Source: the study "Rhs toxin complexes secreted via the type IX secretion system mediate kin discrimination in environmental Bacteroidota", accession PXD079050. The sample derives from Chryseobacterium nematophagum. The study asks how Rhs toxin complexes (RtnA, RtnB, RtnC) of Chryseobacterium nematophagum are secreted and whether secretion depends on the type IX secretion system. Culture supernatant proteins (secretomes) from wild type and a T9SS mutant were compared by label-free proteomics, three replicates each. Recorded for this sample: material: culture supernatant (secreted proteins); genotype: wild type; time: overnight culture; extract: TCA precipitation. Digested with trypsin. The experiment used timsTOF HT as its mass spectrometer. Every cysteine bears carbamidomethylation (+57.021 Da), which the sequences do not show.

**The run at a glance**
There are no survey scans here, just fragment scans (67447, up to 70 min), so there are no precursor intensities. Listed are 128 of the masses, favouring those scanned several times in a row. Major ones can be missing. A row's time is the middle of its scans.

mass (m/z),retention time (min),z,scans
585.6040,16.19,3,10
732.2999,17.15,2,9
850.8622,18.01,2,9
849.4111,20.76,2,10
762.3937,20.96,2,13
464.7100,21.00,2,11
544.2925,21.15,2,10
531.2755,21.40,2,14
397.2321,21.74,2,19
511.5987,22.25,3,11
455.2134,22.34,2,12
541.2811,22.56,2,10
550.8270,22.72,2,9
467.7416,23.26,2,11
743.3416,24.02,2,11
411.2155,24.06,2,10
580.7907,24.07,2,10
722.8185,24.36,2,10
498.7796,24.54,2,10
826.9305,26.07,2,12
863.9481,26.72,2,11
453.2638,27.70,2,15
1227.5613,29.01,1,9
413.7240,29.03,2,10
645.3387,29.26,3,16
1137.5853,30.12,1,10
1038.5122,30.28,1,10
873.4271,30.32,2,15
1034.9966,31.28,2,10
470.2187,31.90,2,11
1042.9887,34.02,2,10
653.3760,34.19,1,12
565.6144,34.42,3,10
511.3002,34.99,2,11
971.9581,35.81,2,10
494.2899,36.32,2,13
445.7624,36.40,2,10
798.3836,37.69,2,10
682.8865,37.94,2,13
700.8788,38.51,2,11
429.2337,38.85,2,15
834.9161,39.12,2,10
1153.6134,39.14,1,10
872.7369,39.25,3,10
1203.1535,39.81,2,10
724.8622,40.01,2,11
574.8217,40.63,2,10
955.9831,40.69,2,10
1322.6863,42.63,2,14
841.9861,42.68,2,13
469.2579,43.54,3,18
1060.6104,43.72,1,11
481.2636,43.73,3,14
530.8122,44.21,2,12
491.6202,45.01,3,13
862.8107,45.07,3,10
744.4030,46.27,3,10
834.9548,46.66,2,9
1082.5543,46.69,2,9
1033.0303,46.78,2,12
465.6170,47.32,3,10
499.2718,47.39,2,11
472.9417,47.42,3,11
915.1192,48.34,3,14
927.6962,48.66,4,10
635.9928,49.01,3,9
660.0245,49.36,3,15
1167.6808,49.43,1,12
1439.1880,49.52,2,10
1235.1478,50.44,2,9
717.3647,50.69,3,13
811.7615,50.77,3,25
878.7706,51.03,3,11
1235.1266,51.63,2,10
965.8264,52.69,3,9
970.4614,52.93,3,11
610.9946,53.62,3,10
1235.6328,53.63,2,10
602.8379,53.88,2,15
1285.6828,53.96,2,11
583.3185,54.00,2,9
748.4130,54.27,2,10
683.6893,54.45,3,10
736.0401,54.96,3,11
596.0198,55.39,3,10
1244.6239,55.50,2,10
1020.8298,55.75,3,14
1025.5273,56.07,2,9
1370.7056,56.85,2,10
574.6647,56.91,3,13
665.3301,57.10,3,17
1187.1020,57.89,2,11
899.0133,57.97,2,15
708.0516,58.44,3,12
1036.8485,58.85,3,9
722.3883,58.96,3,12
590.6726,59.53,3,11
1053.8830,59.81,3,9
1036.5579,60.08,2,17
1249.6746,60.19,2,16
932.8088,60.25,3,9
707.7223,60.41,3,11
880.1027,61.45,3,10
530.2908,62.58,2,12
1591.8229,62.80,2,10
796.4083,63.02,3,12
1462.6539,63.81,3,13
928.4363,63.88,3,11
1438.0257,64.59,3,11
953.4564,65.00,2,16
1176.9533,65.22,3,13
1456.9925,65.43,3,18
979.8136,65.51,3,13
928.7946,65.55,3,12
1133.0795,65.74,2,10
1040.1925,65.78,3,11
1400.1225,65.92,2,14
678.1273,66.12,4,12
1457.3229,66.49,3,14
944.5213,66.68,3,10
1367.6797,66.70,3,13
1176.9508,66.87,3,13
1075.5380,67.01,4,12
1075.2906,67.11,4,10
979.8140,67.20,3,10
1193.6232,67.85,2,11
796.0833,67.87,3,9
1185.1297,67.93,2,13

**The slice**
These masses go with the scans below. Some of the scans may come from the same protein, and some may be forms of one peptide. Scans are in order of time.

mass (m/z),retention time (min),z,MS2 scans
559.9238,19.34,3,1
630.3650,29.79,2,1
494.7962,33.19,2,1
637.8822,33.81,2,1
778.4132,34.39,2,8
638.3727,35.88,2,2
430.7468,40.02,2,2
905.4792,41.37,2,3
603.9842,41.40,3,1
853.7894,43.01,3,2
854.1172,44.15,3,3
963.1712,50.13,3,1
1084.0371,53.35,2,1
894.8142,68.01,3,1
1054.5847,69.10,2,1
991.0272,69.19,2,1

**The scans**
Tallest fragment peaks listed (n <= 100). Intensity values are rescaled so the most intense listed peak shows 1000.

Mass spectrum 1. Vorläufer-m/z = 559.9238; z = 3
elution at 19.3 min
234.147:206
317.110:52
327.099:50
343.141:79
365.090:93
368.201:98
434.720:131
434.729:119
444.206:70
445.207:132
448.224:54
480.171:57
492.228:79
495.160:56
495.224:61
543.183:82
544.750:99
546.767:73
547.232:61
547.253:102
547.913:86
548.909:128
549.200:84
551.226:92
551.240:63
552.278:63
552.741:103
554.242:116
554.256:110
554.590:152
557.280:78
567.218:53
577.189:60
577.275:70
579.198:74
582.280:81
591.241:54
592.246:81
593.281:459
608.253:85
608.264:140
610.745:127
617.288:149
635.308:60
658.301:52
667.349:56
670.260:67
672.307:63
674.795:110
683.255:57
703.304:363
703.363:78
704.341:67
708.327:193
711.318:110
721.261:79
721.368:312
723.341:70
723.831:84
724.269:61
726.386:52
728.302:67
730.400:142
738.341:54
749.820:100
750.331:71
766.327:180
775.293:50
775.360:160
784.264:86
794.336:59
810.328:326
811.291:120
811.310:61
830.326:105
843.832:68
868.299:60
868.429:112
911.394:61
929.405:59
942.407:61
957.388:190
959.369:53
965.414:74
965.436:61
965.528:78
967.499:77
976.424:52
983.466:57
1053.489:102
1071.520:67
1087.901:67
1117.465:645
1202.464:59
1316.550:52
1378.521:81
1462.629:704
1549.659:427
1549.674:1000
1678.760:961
Labelled peaks:
* 234.147 = y2+
* 492.228 = y4+
* 593.281 = y5+
* 721.368 = y6+
* 868.429 = y7+
* 434.720 = y7++
* 983.466 = y8+
* 617.288 = y10++
* 674.795 = y11++
* 703.304 = y12++
* 1462.629 = y13+
* 1549.659 = y14+
* 445.207 = b5+
* 608.264 = b6+
* 810.328 = b8+
* 957.388 = b9+
* 658.301 = b12++
* 766.327 = b14++
* 703.363 = y6-H2O+
* 704.341 = y6-NH3+
* 591.241 = b6-NH3+
* 554.256 = precursor-NH3+++
* 317.110 = int(SGGD)
* 554.590 = precursor-NH3+++ isotope
Peptide: KSGGDYSDFKTEESK (prob. 0.99)
Protein: Uncharacterized protein (D1632_11715, A0A3M7L8K2)

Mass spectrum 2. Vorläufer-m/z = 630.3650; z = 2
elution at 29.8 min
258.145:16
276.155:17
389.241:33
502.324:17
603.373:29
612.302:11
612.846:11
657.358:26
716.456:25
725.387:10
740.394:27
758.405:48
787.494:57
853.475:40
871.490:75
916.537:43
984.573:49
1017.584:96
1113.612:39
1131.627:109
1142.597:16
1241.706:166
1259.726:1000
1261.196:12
Labelled peaks:
* 276.155 = y2+
* 389.241 = y3+
* 502.324 = y4+
* 603.373 = y5+
* 716.456 = y6+
* 787.494 = y7+
* 916.537 = y8+
* 1017.584 = y9+
* 1131.627 = y10+
* 657.358 = b6+
* 758.405 = b7+
* 871.490 = b8+
* 984.573 = b9+
* 1113.612 = b10+
* 258.145 = y2-H2O+
* 740.394 = b7-H2O+
* 853.475 = b8-H2O+
* 1259.726 = precursor+
Peptide: KNTEALTIIEK (prob. 0.99)
Protein: Uncharacterized protein (D1632_11715, A0A3M7L8K2)

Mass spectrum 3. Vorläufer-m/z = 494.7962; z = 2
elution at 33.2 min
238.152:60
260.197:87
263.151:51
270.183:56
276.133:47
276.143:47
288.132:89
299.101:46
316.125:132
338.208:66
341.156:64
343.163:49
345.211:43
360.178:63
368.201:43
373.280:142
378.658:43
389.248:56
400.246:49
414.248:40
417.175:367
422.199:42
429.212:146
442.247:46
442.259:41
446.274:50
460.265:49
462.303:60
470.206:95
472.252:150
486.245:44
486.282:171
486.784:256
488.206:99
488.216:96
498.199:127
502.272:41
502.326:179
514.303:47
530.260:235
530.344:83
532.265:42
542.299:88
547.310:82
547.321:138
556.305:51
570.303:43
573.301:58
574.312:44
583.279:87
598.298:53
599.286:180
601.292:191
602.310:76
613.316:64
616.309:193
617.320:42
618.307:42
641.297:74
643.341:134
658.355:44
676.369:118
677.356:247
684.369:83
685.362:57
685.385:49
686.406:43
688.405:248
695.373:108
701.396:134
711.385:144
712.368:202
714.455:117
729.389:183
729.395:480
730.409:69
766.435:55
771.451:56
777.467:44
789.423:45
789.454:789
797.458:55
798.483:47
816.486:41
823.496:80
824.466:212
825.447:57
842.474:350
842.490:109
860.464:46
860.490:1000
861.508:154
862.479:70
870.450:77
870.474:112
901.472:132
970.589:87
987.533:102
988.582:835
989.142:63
Labelled peaks:
* 260.197 = y2+
* 373.280 = y3+
* 502.326 = y4+
* 688.405 = y5+
* 789.454 = y6+
* 860.490 = y7+
* 616.309 = b5+
* 729.395 = b6+
* 842.474 = b7+
* 598.298 = b5-H2O+
* 599.286 = b5-NH3+
* 711.385 = b6-H2O+
* 712.368 = b6-NH3+
* 824.466 = b7-H2O+
* 825.447 = b7-NH3+
* 701.396 = a6+
* 486.282 = precursor-NH3++
* 988.582 = precursor+
* 417.175 = int(TWE)
* 429.212 = int(WEL)
* 488.216 = int(ATWE)
* 530.260 = int(TWEL)
* 542.299 = int(WELL)
Peptide: KATWELLK (prob. 0.99)
Protein: Uncharacterized protein (D1632_11715, A0A3M7L8K2)

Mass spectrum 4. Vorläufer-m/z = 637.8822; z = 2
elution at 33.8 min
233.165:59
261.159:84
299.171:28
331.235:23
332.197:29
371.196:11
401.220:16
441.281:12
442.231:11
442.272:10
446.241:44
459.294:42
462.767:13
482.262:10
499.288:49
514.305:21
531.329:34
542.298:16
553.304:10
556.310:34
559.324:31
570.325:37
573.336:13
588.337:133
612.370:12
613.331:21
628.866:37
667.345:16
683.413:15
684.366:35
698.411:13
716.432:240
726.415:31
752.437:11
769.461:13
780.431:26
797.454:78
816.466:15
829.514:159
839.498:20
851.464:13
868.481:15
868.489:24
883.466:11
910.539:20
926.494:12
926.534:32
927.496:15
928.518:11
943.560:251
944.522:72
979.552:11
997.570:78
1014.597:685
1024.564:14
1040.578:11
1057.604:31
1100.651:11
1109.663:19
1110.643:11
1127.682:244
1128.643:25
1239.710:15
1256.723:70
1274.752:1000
Labelled peaks:
* 331.235 = y3+
* 459.294 = y4+
* 588.337 = y5+
* 716.432 = y6+
* 829.514 = y7+
* 943.560 = y8+
* 1014.597 = y9+
* 1127.682 = y10+
* 261.159 = b2+
* 332.197 = b3+
* 446.241 = b4+
* 559.324 = b5+
* 816.466 = b7+
* 944.522 = b8+
* 1057.604 = b9+
* 1128.643 = b10+
* 441.281 = y4-H2O+
* 442.272 = y4-NH3+
* 570.325 = y5-H2O+
* 926.534 = y8-NH3+
* 997.570 = y9-NH3+
* 499.288 = y9-NH3++
* 1109.663 = y10-H2O+
* 542.298 = b5-NH3+
* 927.496 = b8-NH3+
* 1040.578 = b9-NH3+
* 1110.643 = b10-H2O+
* 556.310 = b10-NH3++
* 233.165 = a2+
* 531.329 = a5+
* 1100.651 = a10+
* 1274.752 = precursor+
* 299.171 = int(LAN)
* 371.196 = int(EQL)
* 442.231 = int(EQLA)
Peptide: FLANLKEQLAK (prob. 0.99)
Protein: Uncharacterized protein (D1632_11715, A0A3M7L8K2)

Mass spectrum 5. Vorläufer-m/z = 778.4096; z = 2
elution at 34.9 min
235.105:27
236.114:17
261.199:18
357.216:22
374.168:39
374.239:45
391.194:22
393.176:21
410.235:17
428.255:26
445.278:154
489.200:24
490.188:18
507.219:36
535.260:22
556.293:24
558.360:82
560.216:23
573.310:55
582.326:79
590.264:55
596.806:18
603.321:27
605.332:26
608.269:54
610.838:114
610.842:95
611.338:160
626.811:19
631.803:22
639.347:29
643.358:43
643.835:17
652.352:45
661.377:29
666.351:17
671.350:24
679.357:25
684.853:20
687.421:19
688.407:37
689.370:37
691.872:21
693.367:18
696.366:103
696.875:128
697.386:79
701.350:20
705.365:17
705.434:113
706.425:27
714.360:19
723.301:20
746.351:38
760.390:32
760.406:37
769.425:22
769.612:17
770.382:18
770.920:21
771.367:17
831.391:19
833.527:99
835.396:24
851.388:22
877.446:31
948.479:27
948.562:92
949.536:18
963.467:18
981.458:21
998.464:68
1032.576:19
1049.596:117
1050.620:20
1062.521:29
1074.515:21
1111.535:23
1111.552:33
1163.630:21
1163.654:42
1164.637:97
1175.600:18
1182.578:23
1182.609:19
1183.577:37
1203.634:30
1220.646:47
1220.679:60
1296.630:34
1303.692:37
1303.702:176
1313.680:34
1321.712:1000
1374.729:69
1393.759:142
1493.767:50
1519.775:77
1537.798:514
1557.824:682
Labelled peaks:
* 374.239 = y3+
* 445.278 = y4+
* 558.360 = y5+
* 705.434 = y6+
* 833.527 = y7+
* 948.562 = y8+
* 1049.596 = y9+
* 1163.654 = y10+
* 582.326 = y10++
* 1220.679 = y11+
* 610.838 = y11++
* 1321.712 = y12+
* 696.875 = y13++
* 235.105 = b2+
* 393.176 = b4+
* 507.219 = b5+
* 608.269 = b6+
* 723.301 = b7+
* 851.388 = b8+
* 998.464 = b9+
* 1111.535 = b10+
* 1182.578 = b11+
* 1296.630 = b12+
* 705.365 = b13++
* 357.216 = y3-NH3+
* 428.255 = y4-NH3+
* 688.407 = y6-NH3+
* 1032.576 = y9-NH3+
* 573.310 = y10-H2O++
* 1203.634 = y11-NH3+
* 1303.702 = y12-H2O+
* 652.352 = y12-H2O++
* 1374.729 = y13-H2O+
* 489.200 = b5-H2O+
* 490.188 = b5-NH3+
* 590.264 = b6-H2O+
* 374.168 = int(TGNT)
* 611.338 = y11++ isotope
Peptide: YATGNTDKFLANLK (prob. 0.99)
Protein: Uncharacterized protein (D1632_11715, A0A3M7L8K2)

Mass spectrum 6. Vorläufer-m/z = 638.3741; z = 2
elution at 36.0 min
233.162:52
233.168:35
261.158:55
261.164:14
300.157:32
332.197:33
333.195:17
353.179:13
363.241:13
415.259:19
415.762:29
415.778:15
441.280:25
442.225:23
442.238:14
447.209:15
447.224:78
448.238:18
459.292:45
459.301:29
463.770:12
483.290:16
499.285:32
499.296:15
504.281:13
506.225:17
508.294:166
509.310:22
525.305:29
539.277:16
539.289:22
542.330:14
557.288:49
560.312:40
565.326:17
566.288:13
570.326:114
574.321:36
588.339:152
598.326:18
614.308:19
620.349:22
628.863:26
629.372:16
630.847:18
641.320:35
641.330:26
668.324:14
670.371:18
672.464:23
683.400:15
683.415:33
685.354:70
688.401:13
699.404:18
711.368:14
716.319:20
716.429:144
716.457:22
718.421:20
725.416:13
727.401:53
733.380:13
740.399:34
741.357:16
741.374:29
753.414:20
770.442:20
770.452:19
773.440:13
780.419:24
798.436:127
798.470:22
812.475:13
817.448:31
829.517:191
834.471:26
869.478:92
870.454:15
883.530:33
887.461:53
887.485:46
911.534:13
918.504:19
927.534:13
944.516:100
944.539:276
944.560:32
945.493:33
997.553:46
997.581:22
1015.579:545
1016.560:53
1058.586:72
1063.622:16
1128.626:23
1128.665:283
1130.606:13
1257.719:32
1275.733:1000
Relative to scan 4, this peptide measures about 0.98 Da heavier. Shared peaks include that scan's b2+, b3+, y4+, y5+, y6+ and y7+. Shifted by that mass: that scan's b4+ to 447.224, b5+ to 560.312, b7+ to 817.448, b8+ to 945.493, b9+ to 1058.586.
Labelled peaks:
* 459.292 = y4+
* 588.339 = y5+
* 716.429 = y6+
* 829.517 = y7+
* 415.259 = y7++
* 944.539 = y8+
* 1015.579 = y9+
* 508.294 = y9++
* 1128.665 = y10+
* 261.158 = b2+
* 332.197 = b3+
* 447.224 = b4+
* 560.312 = b5+
* 688.401 = b6+
* 817.448 = b7+
* 945.493 = b8+
* 1058.586 = b9+
* 565.326 = b10++
* 441.280 = y4-H2O+
* 570.326 = y5-H2O+
* 699.404 = y6-NH3+
* 812.475 = y7-NH3+
* 463.770 = y8-H2O++
* 997.581 = y9-H2O+
* 499.285 = y9-H2O++
* 233.162 = a2+
* 629.372 = precursor-H2O++
* 1275.733 = precursor+
* 300.157 = int(LAN(deam))
Peptide: FLAN(deam)LKEQLAK (prob. 0.99)
Protein: Uncharacterized protein (D1632_11715, A0A3M7L8K2)

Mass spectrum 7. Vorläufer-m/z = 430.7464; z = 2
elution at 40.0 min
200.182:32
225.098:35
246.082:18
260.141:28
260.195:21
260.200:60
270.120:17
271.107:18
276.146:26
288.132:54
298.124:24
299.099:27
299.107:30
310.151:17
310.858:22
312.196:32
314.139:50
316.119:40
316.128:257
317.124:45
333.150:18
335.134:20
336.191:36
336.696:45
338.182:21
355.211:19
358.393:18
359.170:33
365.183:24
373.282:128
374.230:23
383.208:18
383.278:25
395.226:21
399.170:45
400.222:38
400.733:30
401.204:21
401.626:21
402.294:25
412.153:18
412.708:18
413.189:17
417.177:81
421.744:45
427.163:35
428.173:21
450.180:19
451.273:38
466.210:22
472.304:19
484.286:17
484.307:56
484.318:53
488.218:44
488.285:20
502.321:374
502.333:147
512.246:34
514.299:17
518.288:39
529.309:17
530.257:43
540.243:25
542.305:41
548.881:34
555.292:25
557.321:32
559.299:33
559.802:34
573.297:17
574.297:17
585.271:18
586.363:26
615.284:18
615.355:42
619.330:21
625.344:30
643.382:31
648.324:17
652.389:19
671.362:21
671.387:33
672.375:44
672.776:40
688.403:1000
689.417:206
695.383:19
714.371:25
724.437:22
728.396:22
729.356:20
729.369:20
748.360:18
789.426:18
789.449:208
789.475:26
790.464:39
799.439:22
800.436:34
Relative to scan 3, the neutral mass is about 128.10 Da lighter. Shared peaks include that scan's y2+, y3+, y4+, y5+ and y6+. Moved by the same mass: scan 3's b5+ to 488.218 (b4+ here), b7+ to 714.371 (b6+ here).
Labelled peaks:
* 260.195 = y2+
* 373.282 = y3+
* 502.321 = y4+
* 688.403 = y5+
* 789.449 = y6+
* 395.226 = y6++
* 359.170 = b3+
* 488.218 = b4+
* 714.371 = b6+
* 484.318 = y4-H2O+
* 671.387 = y5-NH3+
* 336.191 = y5-NH3++
* 421.744 = precursor-H2O++
* 288.132 = int(TW)
* 316.128 = int(WE)
* 417.177 = int(TWE)
* 530.257 = int(TWEL)
Peptide: ATWELLK (prob. 0.99)
Protein: Uncharacterized protein (D1632_11715, A0A3M7L8K2)

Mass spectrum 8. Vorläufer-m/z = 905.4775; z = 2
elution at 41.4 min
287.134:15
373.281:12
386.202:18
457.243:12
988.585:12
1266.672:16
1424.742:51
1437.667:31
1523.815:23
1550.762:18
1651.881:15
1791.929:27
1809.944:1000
Against scan 3, this peptide measures about 821.36 Da heavier. The peaks in common include that scan's y3+. Moved by the same mass: that scan's b5+ to 1437.667 (b13+ here), b6+ to 1550.762 (b14+ here).
Labelled peaks:
* 373.281 = y3+
* 988.585 = y8+
* 1266.672 = y10+
* 1424.742 = y12+
* 1523.815 = y13+
* 1651.881 = y14+
* 287.134 = b3+
* 386.202 = b4+
* 457.243 = b5+
* 1437.667 = b13+
* 1550.762 = b14+
* 1809.944 = precursor+
Peptide: TGQVASYDKATWELLK (prob. 0.99)
Protein: Uncharacterized protein (D1632_11715, A0A3M7L8K2)

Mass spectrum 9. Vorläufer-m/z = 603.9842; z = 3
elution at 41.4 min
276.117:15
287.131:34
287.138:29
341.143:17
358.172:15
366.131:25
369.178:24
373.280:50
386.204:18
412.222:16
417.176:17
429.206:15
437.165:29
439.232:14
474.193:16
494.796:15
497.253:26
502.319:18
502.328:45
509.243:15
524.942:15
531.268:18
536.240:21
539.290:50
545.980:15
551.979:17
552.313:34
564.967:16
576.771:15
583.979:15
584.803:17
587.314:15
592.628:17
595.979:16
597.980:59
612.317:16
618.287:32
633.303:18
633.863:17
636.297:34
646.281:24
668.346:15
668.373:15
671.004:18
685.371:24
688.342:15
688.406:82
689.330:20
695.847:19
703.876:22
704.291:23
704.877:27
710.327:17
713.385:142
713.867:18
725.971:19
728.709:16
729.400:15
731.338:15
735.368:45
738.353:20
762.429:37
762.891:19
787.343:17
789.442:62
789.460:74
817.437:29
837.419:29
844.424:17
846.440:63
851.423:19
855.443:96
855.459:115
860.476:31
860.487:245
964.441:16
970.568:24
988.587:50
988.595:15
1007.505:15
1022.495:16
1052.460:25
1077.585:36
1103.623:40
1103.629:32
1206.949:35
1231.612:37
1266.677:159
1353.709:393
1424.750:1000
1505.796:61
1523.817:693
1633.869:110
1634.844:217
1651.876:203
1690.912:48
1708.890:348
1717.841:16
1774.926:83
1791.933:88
Same neutral mass as scan 8, in a different charge state and at about the same time. Shared peaks include scan 8's b3+, b4+, y3+, y8+, y10+, y12+, y13+ and y14+.
Labelled peaks:
* 373.280 = y3+
* 502.319 = y4+
* 688.406 = y5+
* 789.442 = y6+
* 860.487 = y7+
* 988.587 = y8+
* 494.796 = y8++
* 1103.623 = y9+
* 552.313 = y9++
* 1266.677 = y10+
* 1353.709 = y11+
* 1424.750 = y12+
* 1523.817 = y13+
* 1651.876 = y14+
* 1708.890 = y15+
* 287.138 = b3+
* 386.204 = b4+
* 970.568 = y8-H2O+
* 668.346 = y11-H2O++
* 703.876 = y12-H2O++
* 1505.796 = y13-H2O+
* 1633.869 = y14-H2O+
* 1634.844 = y14-NH3+
* 817.437 = y14-H2O++
* 1690.912 = y15-H2O+
* 846.440 = y15-NH3++
* 369.178 = b4-NH3+
* 439.232 = b5-H2O+
* 689.330 = b7-H2O+
* 710.327 = b13-H2O++
* 597.980 = precursor-H2O+++
* 366.131 = int(SYD)
* 417.176 = int(TWE)
* 437.165 = int(ASYD)
Peptide: TGQVASYDKATWELLK (prob. 0.99)
Protein: Uncharacterized protein (D1632_11715, A0A3M7L8K2)

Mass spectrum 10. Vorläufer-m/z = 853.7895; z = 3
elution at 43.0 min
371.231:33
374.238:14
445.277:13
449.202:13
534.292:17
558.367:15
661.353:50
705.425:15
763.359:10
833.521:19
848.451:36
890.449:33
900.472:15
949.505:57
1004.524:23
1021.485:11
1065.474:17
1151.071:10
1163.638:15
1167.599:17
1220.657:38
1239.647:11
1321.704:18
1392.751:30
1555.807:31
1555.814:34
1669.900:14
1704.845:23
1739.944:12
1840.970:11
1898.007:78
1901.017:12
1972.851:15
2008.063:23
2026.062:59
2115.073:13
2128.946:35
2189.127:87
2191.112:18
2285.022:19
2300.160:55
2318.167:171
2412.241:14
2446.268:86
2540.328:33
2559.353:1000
Relative to scan 5, this peptide measures about 1003.54 Da heavier. Shared peaks include scan 5's y3+, y4+, y5+, y6+, y7+, y10+, y11+ and y12+. Moved by the same mass: that scan's b10+ to 2115.073 (b19+ here), b12+ to 2300.160 (b21+ here).
Labelled peaks:
* 374.238 = y3+
* 445.277 = y4+
* 558.367 = y5+
* 705.425 = y6+
* 833.521 = y7+
* 1163.638 = y10+
* 1220.657 = y11+
* 1321.704 = y12+
* 661.353 = y12++
* 1392.751 = y13+
* 1555.814 = y14+
* 1739.944 = y16+
* 1840.970 = y17+
* 1898.007 = y18+
* 949.505 = y18++
* 2026.062 = y19+
* 2189.127 = y20+
* 2318.167 = y21+
* 2446.268 = y22+
* 371.231 = b3+
* 534.292 = b4+
* 1004.524 = b9+
* 1167.599 = b10+
* 2115.073 = b19+
* 2300.160 = b21+
* 2008.063 = y19-H2O+
* 1151.071 = y21-NH3++
* 2559.353 = precursor+
Peptide: LKEYQGTALYATGNTDKFLANLK (prob. 0.99)
Protein: Uncharacterized protein (D1632_11715, A0A3M7L8K2)

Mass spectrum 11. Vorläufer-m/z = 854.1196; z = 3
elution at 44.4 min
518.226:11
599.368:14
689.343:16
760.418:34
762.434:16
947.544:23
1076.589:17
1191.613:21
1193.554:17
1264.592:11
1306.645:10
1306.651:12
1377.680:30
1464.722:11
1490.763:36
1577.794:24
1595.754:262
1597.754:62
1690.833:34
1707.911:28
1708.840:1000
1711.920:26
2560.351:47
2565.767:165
Labelled peaks:
* 1595.754 = b15-NH3+
Peptide: LKEYQGTALYATGDTDKFLANLK (prob. 0.60)
Protein: Uncharacterized protein (D1632_11715, A0A3M7L8K2) (or a close relative), if the peptide is right

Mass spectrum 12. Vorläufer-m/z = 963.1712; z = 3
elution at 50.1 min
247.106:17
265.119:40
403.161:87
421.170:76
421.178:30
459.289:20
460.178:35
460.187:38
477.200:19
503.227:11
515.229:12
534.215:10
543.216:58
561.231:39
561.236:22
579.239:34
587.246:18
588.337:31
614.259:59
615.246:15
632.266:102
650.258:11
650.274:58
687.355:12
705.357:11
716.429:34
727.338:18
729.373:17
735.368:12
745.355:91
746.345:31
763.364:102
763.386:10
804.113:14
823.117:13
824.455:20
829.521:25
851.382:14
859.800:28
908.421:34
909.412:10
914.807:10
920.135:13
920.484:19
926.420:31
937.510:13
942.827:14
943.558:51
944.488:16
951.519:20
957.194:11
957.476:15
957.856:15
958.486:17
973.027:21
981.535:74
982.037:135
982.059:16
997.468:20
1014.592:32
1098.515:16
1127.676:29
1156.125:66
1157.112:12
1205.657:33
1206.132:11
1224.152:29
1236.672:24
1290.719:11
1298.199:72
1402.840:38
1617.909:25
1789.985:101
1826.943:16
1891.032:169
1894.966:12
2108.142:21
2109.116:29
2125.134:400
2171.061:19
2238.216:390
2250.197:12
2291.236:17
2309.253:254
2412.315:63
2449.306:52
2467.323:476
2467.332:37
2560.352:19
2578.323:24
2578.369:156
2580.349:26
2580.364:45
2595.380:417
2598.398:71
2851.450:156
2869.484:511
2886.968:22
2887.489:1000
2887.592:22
Against scan 4, this peptide measures about 1612.74 Da heavier. Recurring here: that scan's y4+, y5+, y6+, y7+, y8+, y9+ and y10+.
Labelled peaks:
* 459.289 = y4+
* 588.337 = y5+
* 716.429 = y6+
* 829.521 = y7+
* 943.558 = y8+
* 1014.592 = y9+
* 1127.676 = y10+
* 1402.840 = y12+
* 1789.985 = y16+
* 1891.032 = y17+
* 981.535 = y18++
* 2125.134 = y19+
* 2238.216 = y20+
* 2309.253 = y21+
* 1205.657 = y22++
* 2467.323 = y23+
* 823.117 = y23+++
* 2595.380 = y24+
* 1298.199 = y24++
* 421.170 = b3+
* 579.239 = b5+
* 650.274 = b6+
* 763.364 = b7+
* 926.420 = b8+
* 997.468 = b9+
* 1098.515 = b10+
* 937.510 = y17-NH3++
* 973.027 = y18-NH3++
* 2291.236 = y21-H2O+
* 2449.306 = y23-H2O+
* 2578.369 = y24-NH3+
* 403.161 = b3-H2O+
* 460.178 = b4-H2O+
* 561.231 = b5-H2O+
* 632.266 = b6-H2O+
* 745.355 = b7-H2O+
* 746.345 = b7-NH3+
* 908.421 = b8-H2O+
* 909.412 = b8-NH3+
* 265.119 = a2+
* 735.368 = a7+
* 957.476 = precursor-NH3+++
* 2887.489 = precursor+
* 982.037 = y18++ isotope
Peptide: EYQGTALYATGNTDKFLANLKEQLAK (prob. 0.99)
Protein: Uncharacterized protein (D1632_11715, A0A3M7L8K2)

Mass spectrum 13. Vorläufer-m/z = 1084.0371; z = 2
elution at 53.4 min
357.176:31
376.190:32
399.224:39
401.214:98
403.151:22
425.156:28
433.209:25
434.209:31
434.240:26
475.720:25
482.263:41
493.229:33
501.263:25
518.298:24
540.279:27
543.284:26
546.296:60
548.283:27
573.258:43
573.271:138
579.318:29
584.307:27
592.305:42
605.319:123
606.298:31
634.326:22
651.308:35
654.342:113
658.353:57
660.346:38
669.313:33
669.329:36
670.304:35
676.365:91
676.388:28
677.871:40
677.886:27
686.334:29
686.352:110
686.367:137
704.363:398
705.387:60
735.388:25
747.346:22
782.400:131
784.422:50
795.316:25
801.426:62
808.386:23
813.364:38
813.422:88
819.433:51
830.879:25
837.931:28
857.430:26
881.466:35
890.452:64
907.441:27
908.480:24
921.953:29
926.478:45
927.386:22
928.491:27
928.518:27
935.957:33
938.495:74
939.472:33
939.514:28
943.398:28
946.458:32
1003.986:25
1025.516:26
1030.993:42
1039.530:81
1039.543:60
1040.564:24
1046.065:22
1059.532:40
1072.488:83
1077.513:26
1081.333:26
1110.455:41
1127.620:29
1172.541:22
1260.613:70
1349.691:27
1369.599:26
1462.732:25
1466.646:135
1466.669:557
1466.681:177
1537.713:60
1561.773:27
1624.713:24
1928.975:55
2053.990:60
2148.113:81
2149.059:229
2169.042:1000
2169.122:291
Labelled peaks:
* 482.263 = y4+
* 654.342 = y6+
* 782.400 = y7+
* 881.466 = y8+
* 938.495 = y9+
* 1039.543 = y10+
* 493.229 = b4+
* 705.387 = b6+
* 907.441 = b8+
* 946.458 = b9-H2O+
Peptide: IYTDLVN(deam)SGYTGVQATYTAK picked at isotope +1 (prob. 0.30)
Protein: Uncharacterized protein (D1632_11715, A0A3M7L8K2), if the peptide is right

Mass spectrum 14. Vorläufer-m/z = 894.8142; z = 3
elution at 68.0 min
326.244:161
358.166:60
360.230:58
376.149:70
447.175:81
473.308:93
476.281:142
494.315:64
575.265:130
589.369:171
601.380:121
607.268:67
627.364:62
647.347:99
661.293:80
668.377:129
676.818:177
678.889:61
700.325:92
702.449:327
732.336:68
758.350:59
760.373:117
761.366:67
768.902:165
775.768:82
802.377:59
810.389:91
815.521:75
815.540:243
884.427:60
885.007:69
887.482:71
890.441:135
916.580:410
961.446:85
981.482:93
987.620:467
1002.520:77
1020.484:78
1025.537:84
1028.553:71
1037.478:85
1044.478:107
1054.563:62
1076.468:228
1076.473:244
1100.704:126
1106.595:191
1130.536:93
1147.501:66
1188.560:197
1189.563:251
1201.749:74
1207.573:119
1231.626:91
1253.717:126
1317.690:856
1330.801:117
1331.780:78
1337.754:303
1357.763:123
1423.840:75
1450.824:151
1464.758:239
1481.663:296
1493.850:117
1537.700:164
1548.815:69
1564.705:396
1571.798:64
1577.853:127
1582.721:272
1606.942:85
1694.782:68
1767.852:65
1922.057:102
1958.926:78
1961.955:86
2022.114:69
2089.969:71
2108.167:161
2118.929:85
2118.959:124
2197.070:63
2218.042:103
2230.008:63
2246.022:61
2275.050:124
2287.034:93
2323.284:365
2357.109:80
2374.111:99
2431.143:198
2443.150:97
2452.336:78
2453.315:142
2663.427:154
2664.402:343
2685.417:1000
Labelled peaks:
* 476.281 = y4+
* 589.369 = y5+
* 702.449 = y6+
* 815.540 = y7+
* 916.580 = y8+
* 987.620 = y9+
* 494.315 = y9++
* 1100.704 = y10+
* 1201.749 = y11+
* 601.380 = y11++
* 1330.801 = y12+
* 1493.850 = y13+
* 1606.942 = y14+
* 1922.057 = y17+
* 2108.167 = y19+
* 1054.563 = y19++
* 2323.284 = y21+
* 2452.336 = y22+
* 447.175 = b4+
* 575.265 = b5+
* 761.366 = b7+
* 961.446 = b9+
* 1076.473 = b10+
* 1189.563 = b11+
* 676.818 = b12++
* 1481.663 = b13+
* 1582.721 = b14+
* 732.336 = b13-H2O++
* 1564.705 = b14-H2O+
Peptide: TEESKSVEADLYETLATLLLNSKK (prob. 0.99)
Protein: Uncharacterized protein (D1632_11715, A0A3M7L8K2)
Another precursor seems to contribute: IVLFPNPVENMLYIK (2+), giving b3+ 326.244, y9+ 1106.595, y11+ 1317.690, y12+ 1464.758

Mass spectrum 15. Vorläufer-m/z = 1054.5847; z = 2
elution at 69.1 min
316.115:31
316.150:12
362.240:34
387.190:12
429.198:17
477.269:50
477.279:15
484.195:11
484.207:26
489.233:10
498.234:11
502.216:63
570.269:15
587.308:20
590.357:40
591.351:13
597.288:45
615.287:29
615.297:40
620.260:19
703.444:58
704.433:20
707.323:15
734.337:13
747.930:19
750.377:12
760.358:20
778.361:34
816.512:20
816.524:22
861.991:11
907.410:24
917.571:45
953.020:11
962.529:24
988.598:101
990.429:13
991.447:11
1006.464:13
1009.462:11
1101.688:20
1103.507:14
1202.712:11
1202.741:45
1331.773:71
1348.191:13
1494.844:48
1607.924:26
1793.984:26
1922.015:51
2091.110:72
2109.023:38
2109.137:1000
Compared with scan 14, this peptide measures about 574.27 Da lighter. Shifted by that mass: that scan's b9+ to 387.190 (b4+ here), b10+ to 502.216 (b5+ here), b11+ to 615.297 (b6+ here), b13+ to 907.410 (b8+ here).
Labelled peaks:
* 362.240 = y3+
* 1922.015 = y17+
* 316.150 = b3+
* 387.190 = b4+
* 502.216 = b5+
* 615.297 = b6+
* 778.361 = b7+
* 907.410 = b8+
* 953.020 = y17-NH3++
* 484.207 = b5-H2O+
* 597.288 = b6-H2O+
* 760.358 = b7-H2O+
* 990.429 = b9-H2O+
* 1103.507 = b10-H2O+
Peptide: SVEADLYETLATLLLNSKK (prob. 0.90)
Protein: Uncharacterized protein (D1632_11715, A0A3M7L8K2)

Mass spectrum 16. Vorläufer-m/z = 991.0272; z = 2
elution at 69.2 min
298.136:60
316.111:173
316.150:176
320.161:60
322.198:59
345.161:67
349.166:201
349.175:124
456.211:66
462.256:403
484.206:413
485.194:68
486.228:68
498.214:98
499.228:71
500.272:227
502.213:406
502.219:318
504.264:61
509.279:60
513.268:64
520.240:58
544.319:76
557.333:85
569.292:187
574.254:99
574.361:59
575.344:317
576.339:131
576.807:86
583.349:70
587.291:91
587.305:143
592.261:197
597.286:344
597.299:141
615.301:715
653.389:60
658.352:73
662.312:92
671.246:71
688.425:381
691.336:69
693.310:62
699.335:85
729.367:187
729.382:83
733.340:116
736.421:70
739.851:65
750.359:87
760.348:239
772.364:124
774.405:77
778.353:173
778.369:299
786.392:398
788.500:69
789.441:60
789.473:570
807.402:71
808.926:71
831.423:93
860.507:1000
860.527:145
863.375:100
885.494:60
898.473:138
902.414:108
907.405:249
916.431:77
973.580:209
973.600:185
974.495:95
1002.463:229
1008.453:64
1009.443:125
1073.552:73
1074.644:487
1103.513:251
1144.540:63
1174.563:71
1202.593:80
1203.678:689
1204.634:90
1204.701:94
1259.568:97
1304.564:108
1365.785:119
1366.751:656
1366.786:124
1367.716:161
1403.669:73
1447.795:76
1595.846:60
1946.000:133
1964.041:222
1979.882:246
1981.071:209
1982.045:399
Against scan 15, the neutral mass is about 127.12 Da lighter. The peaks in common include scan 15's b3+, b5+, b6+, b7+ and b8+.
Labelled peaks:
* 349.175 = y3+
* 462.256 = y4+
* 575.344 = y5+
* 688.425 = y6+
* 789.473 = y7+
* 860.507 = y8+
* 973.600 = y9+
* 1074.644 = y10+
* 1203.678 = y11+
* 1366.751 = y12+
* 316.150 = b3+
* 502.213 = b5+
* 615.301 = b6+
* 778.369 = b7+
* 907.405 = b8+
* 1008.453 = b9+
* 557.333 = y5-H2O+
* 298.136 = b3-H2O+
* 484.206 = b5-H2O+
* 597.286 = b6-H2O+
* 760.348 = b7-H2O+
* 1174.563 = b11-H2O+
* 587.305 = a6+
Peptide: SVEADLYETLATLLLN(deam)SK (prob. 0.95)
Protein: Uncharacterized protein (D1632_11715, A0A3M7L8K2)

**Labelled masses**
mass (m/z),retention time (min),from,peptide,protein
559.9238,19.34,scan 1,KSGGDYSDFKTEESK,Uncharacterized protein (A0A3M7L8K2)
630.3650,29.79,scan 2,KNTEALTIIEK,Uncharacterized protein (A0A3M7L8K2)
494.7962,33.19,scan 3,KATWELLK,Uncharacterized protein (A0A3M7L8K2)
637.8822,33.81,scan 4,FLANLKEQLAK,Uncharacterized protein (A0A3M7L8K2)
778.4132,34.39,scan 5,YATGNTDKFLANLK,Uncharacterized protein (A0A3M7L8K2)
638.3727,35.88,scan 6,FLAN(deam)LKEQLAK,Uncharacterized protein (A0A3M7L8K2)
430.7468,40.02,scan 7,ATWELLK,Uncharacterized protein (A0A3M7L8K2)
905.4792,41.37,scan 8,TGQVASYDKATWELLK,Uncharacterized protein (A0A3M7L8K2)
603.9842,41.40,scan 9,TGQVASYDKATWELLK,Uncharacterized protein (A0A3M7L8K2)
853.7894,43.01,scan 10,LKEYQGTALYATGNTDKFLANLK,Uncharacterized protein (A0A3M7L8K2)
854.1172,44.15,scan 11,LKEYQGTALYATGDTDKFLANLK (uncertain),"Uncharacterized protein (A0A3M7L8K2) (or a close relative), if the peptide is right"
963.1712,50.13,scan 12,EYQGTALYATGNTDKFLANLKEQLAK,Uncharacterized protein (A0A3M7L8K2)
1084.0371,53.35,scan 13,IYTDLVN(deam)SGYTGVQATYTAK picked at isotope +1 (only a guess),"Uncharacterized protein (A0A3M7L8K2), if the peptide is right"
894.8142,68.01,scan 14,TEESKSVEADLYETLATLLLNSKK,Uncharacterized protein (A0A3M7L8K2)
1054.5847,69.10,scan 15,SVEADLYETLATLLLNSKK,Uncharacterized protein (A0A3M7L8K2)
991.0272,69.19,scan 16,SVEADLYETLATLLLN(deam)SK,Uncharacterized protein (A0A3M7L8K2)

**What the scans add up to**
- Scans 1, 2, 3, 4, 5, 6, 7, 8, 9, 10, 12, 14, 15 and 16: 12 peptides of Uncharacterized protein (D1632_11715, A0A3M7L8K2). These scans cover residues 110-169 and 180-207 of its 343 residues. Scans 11 and 13 may belong here too.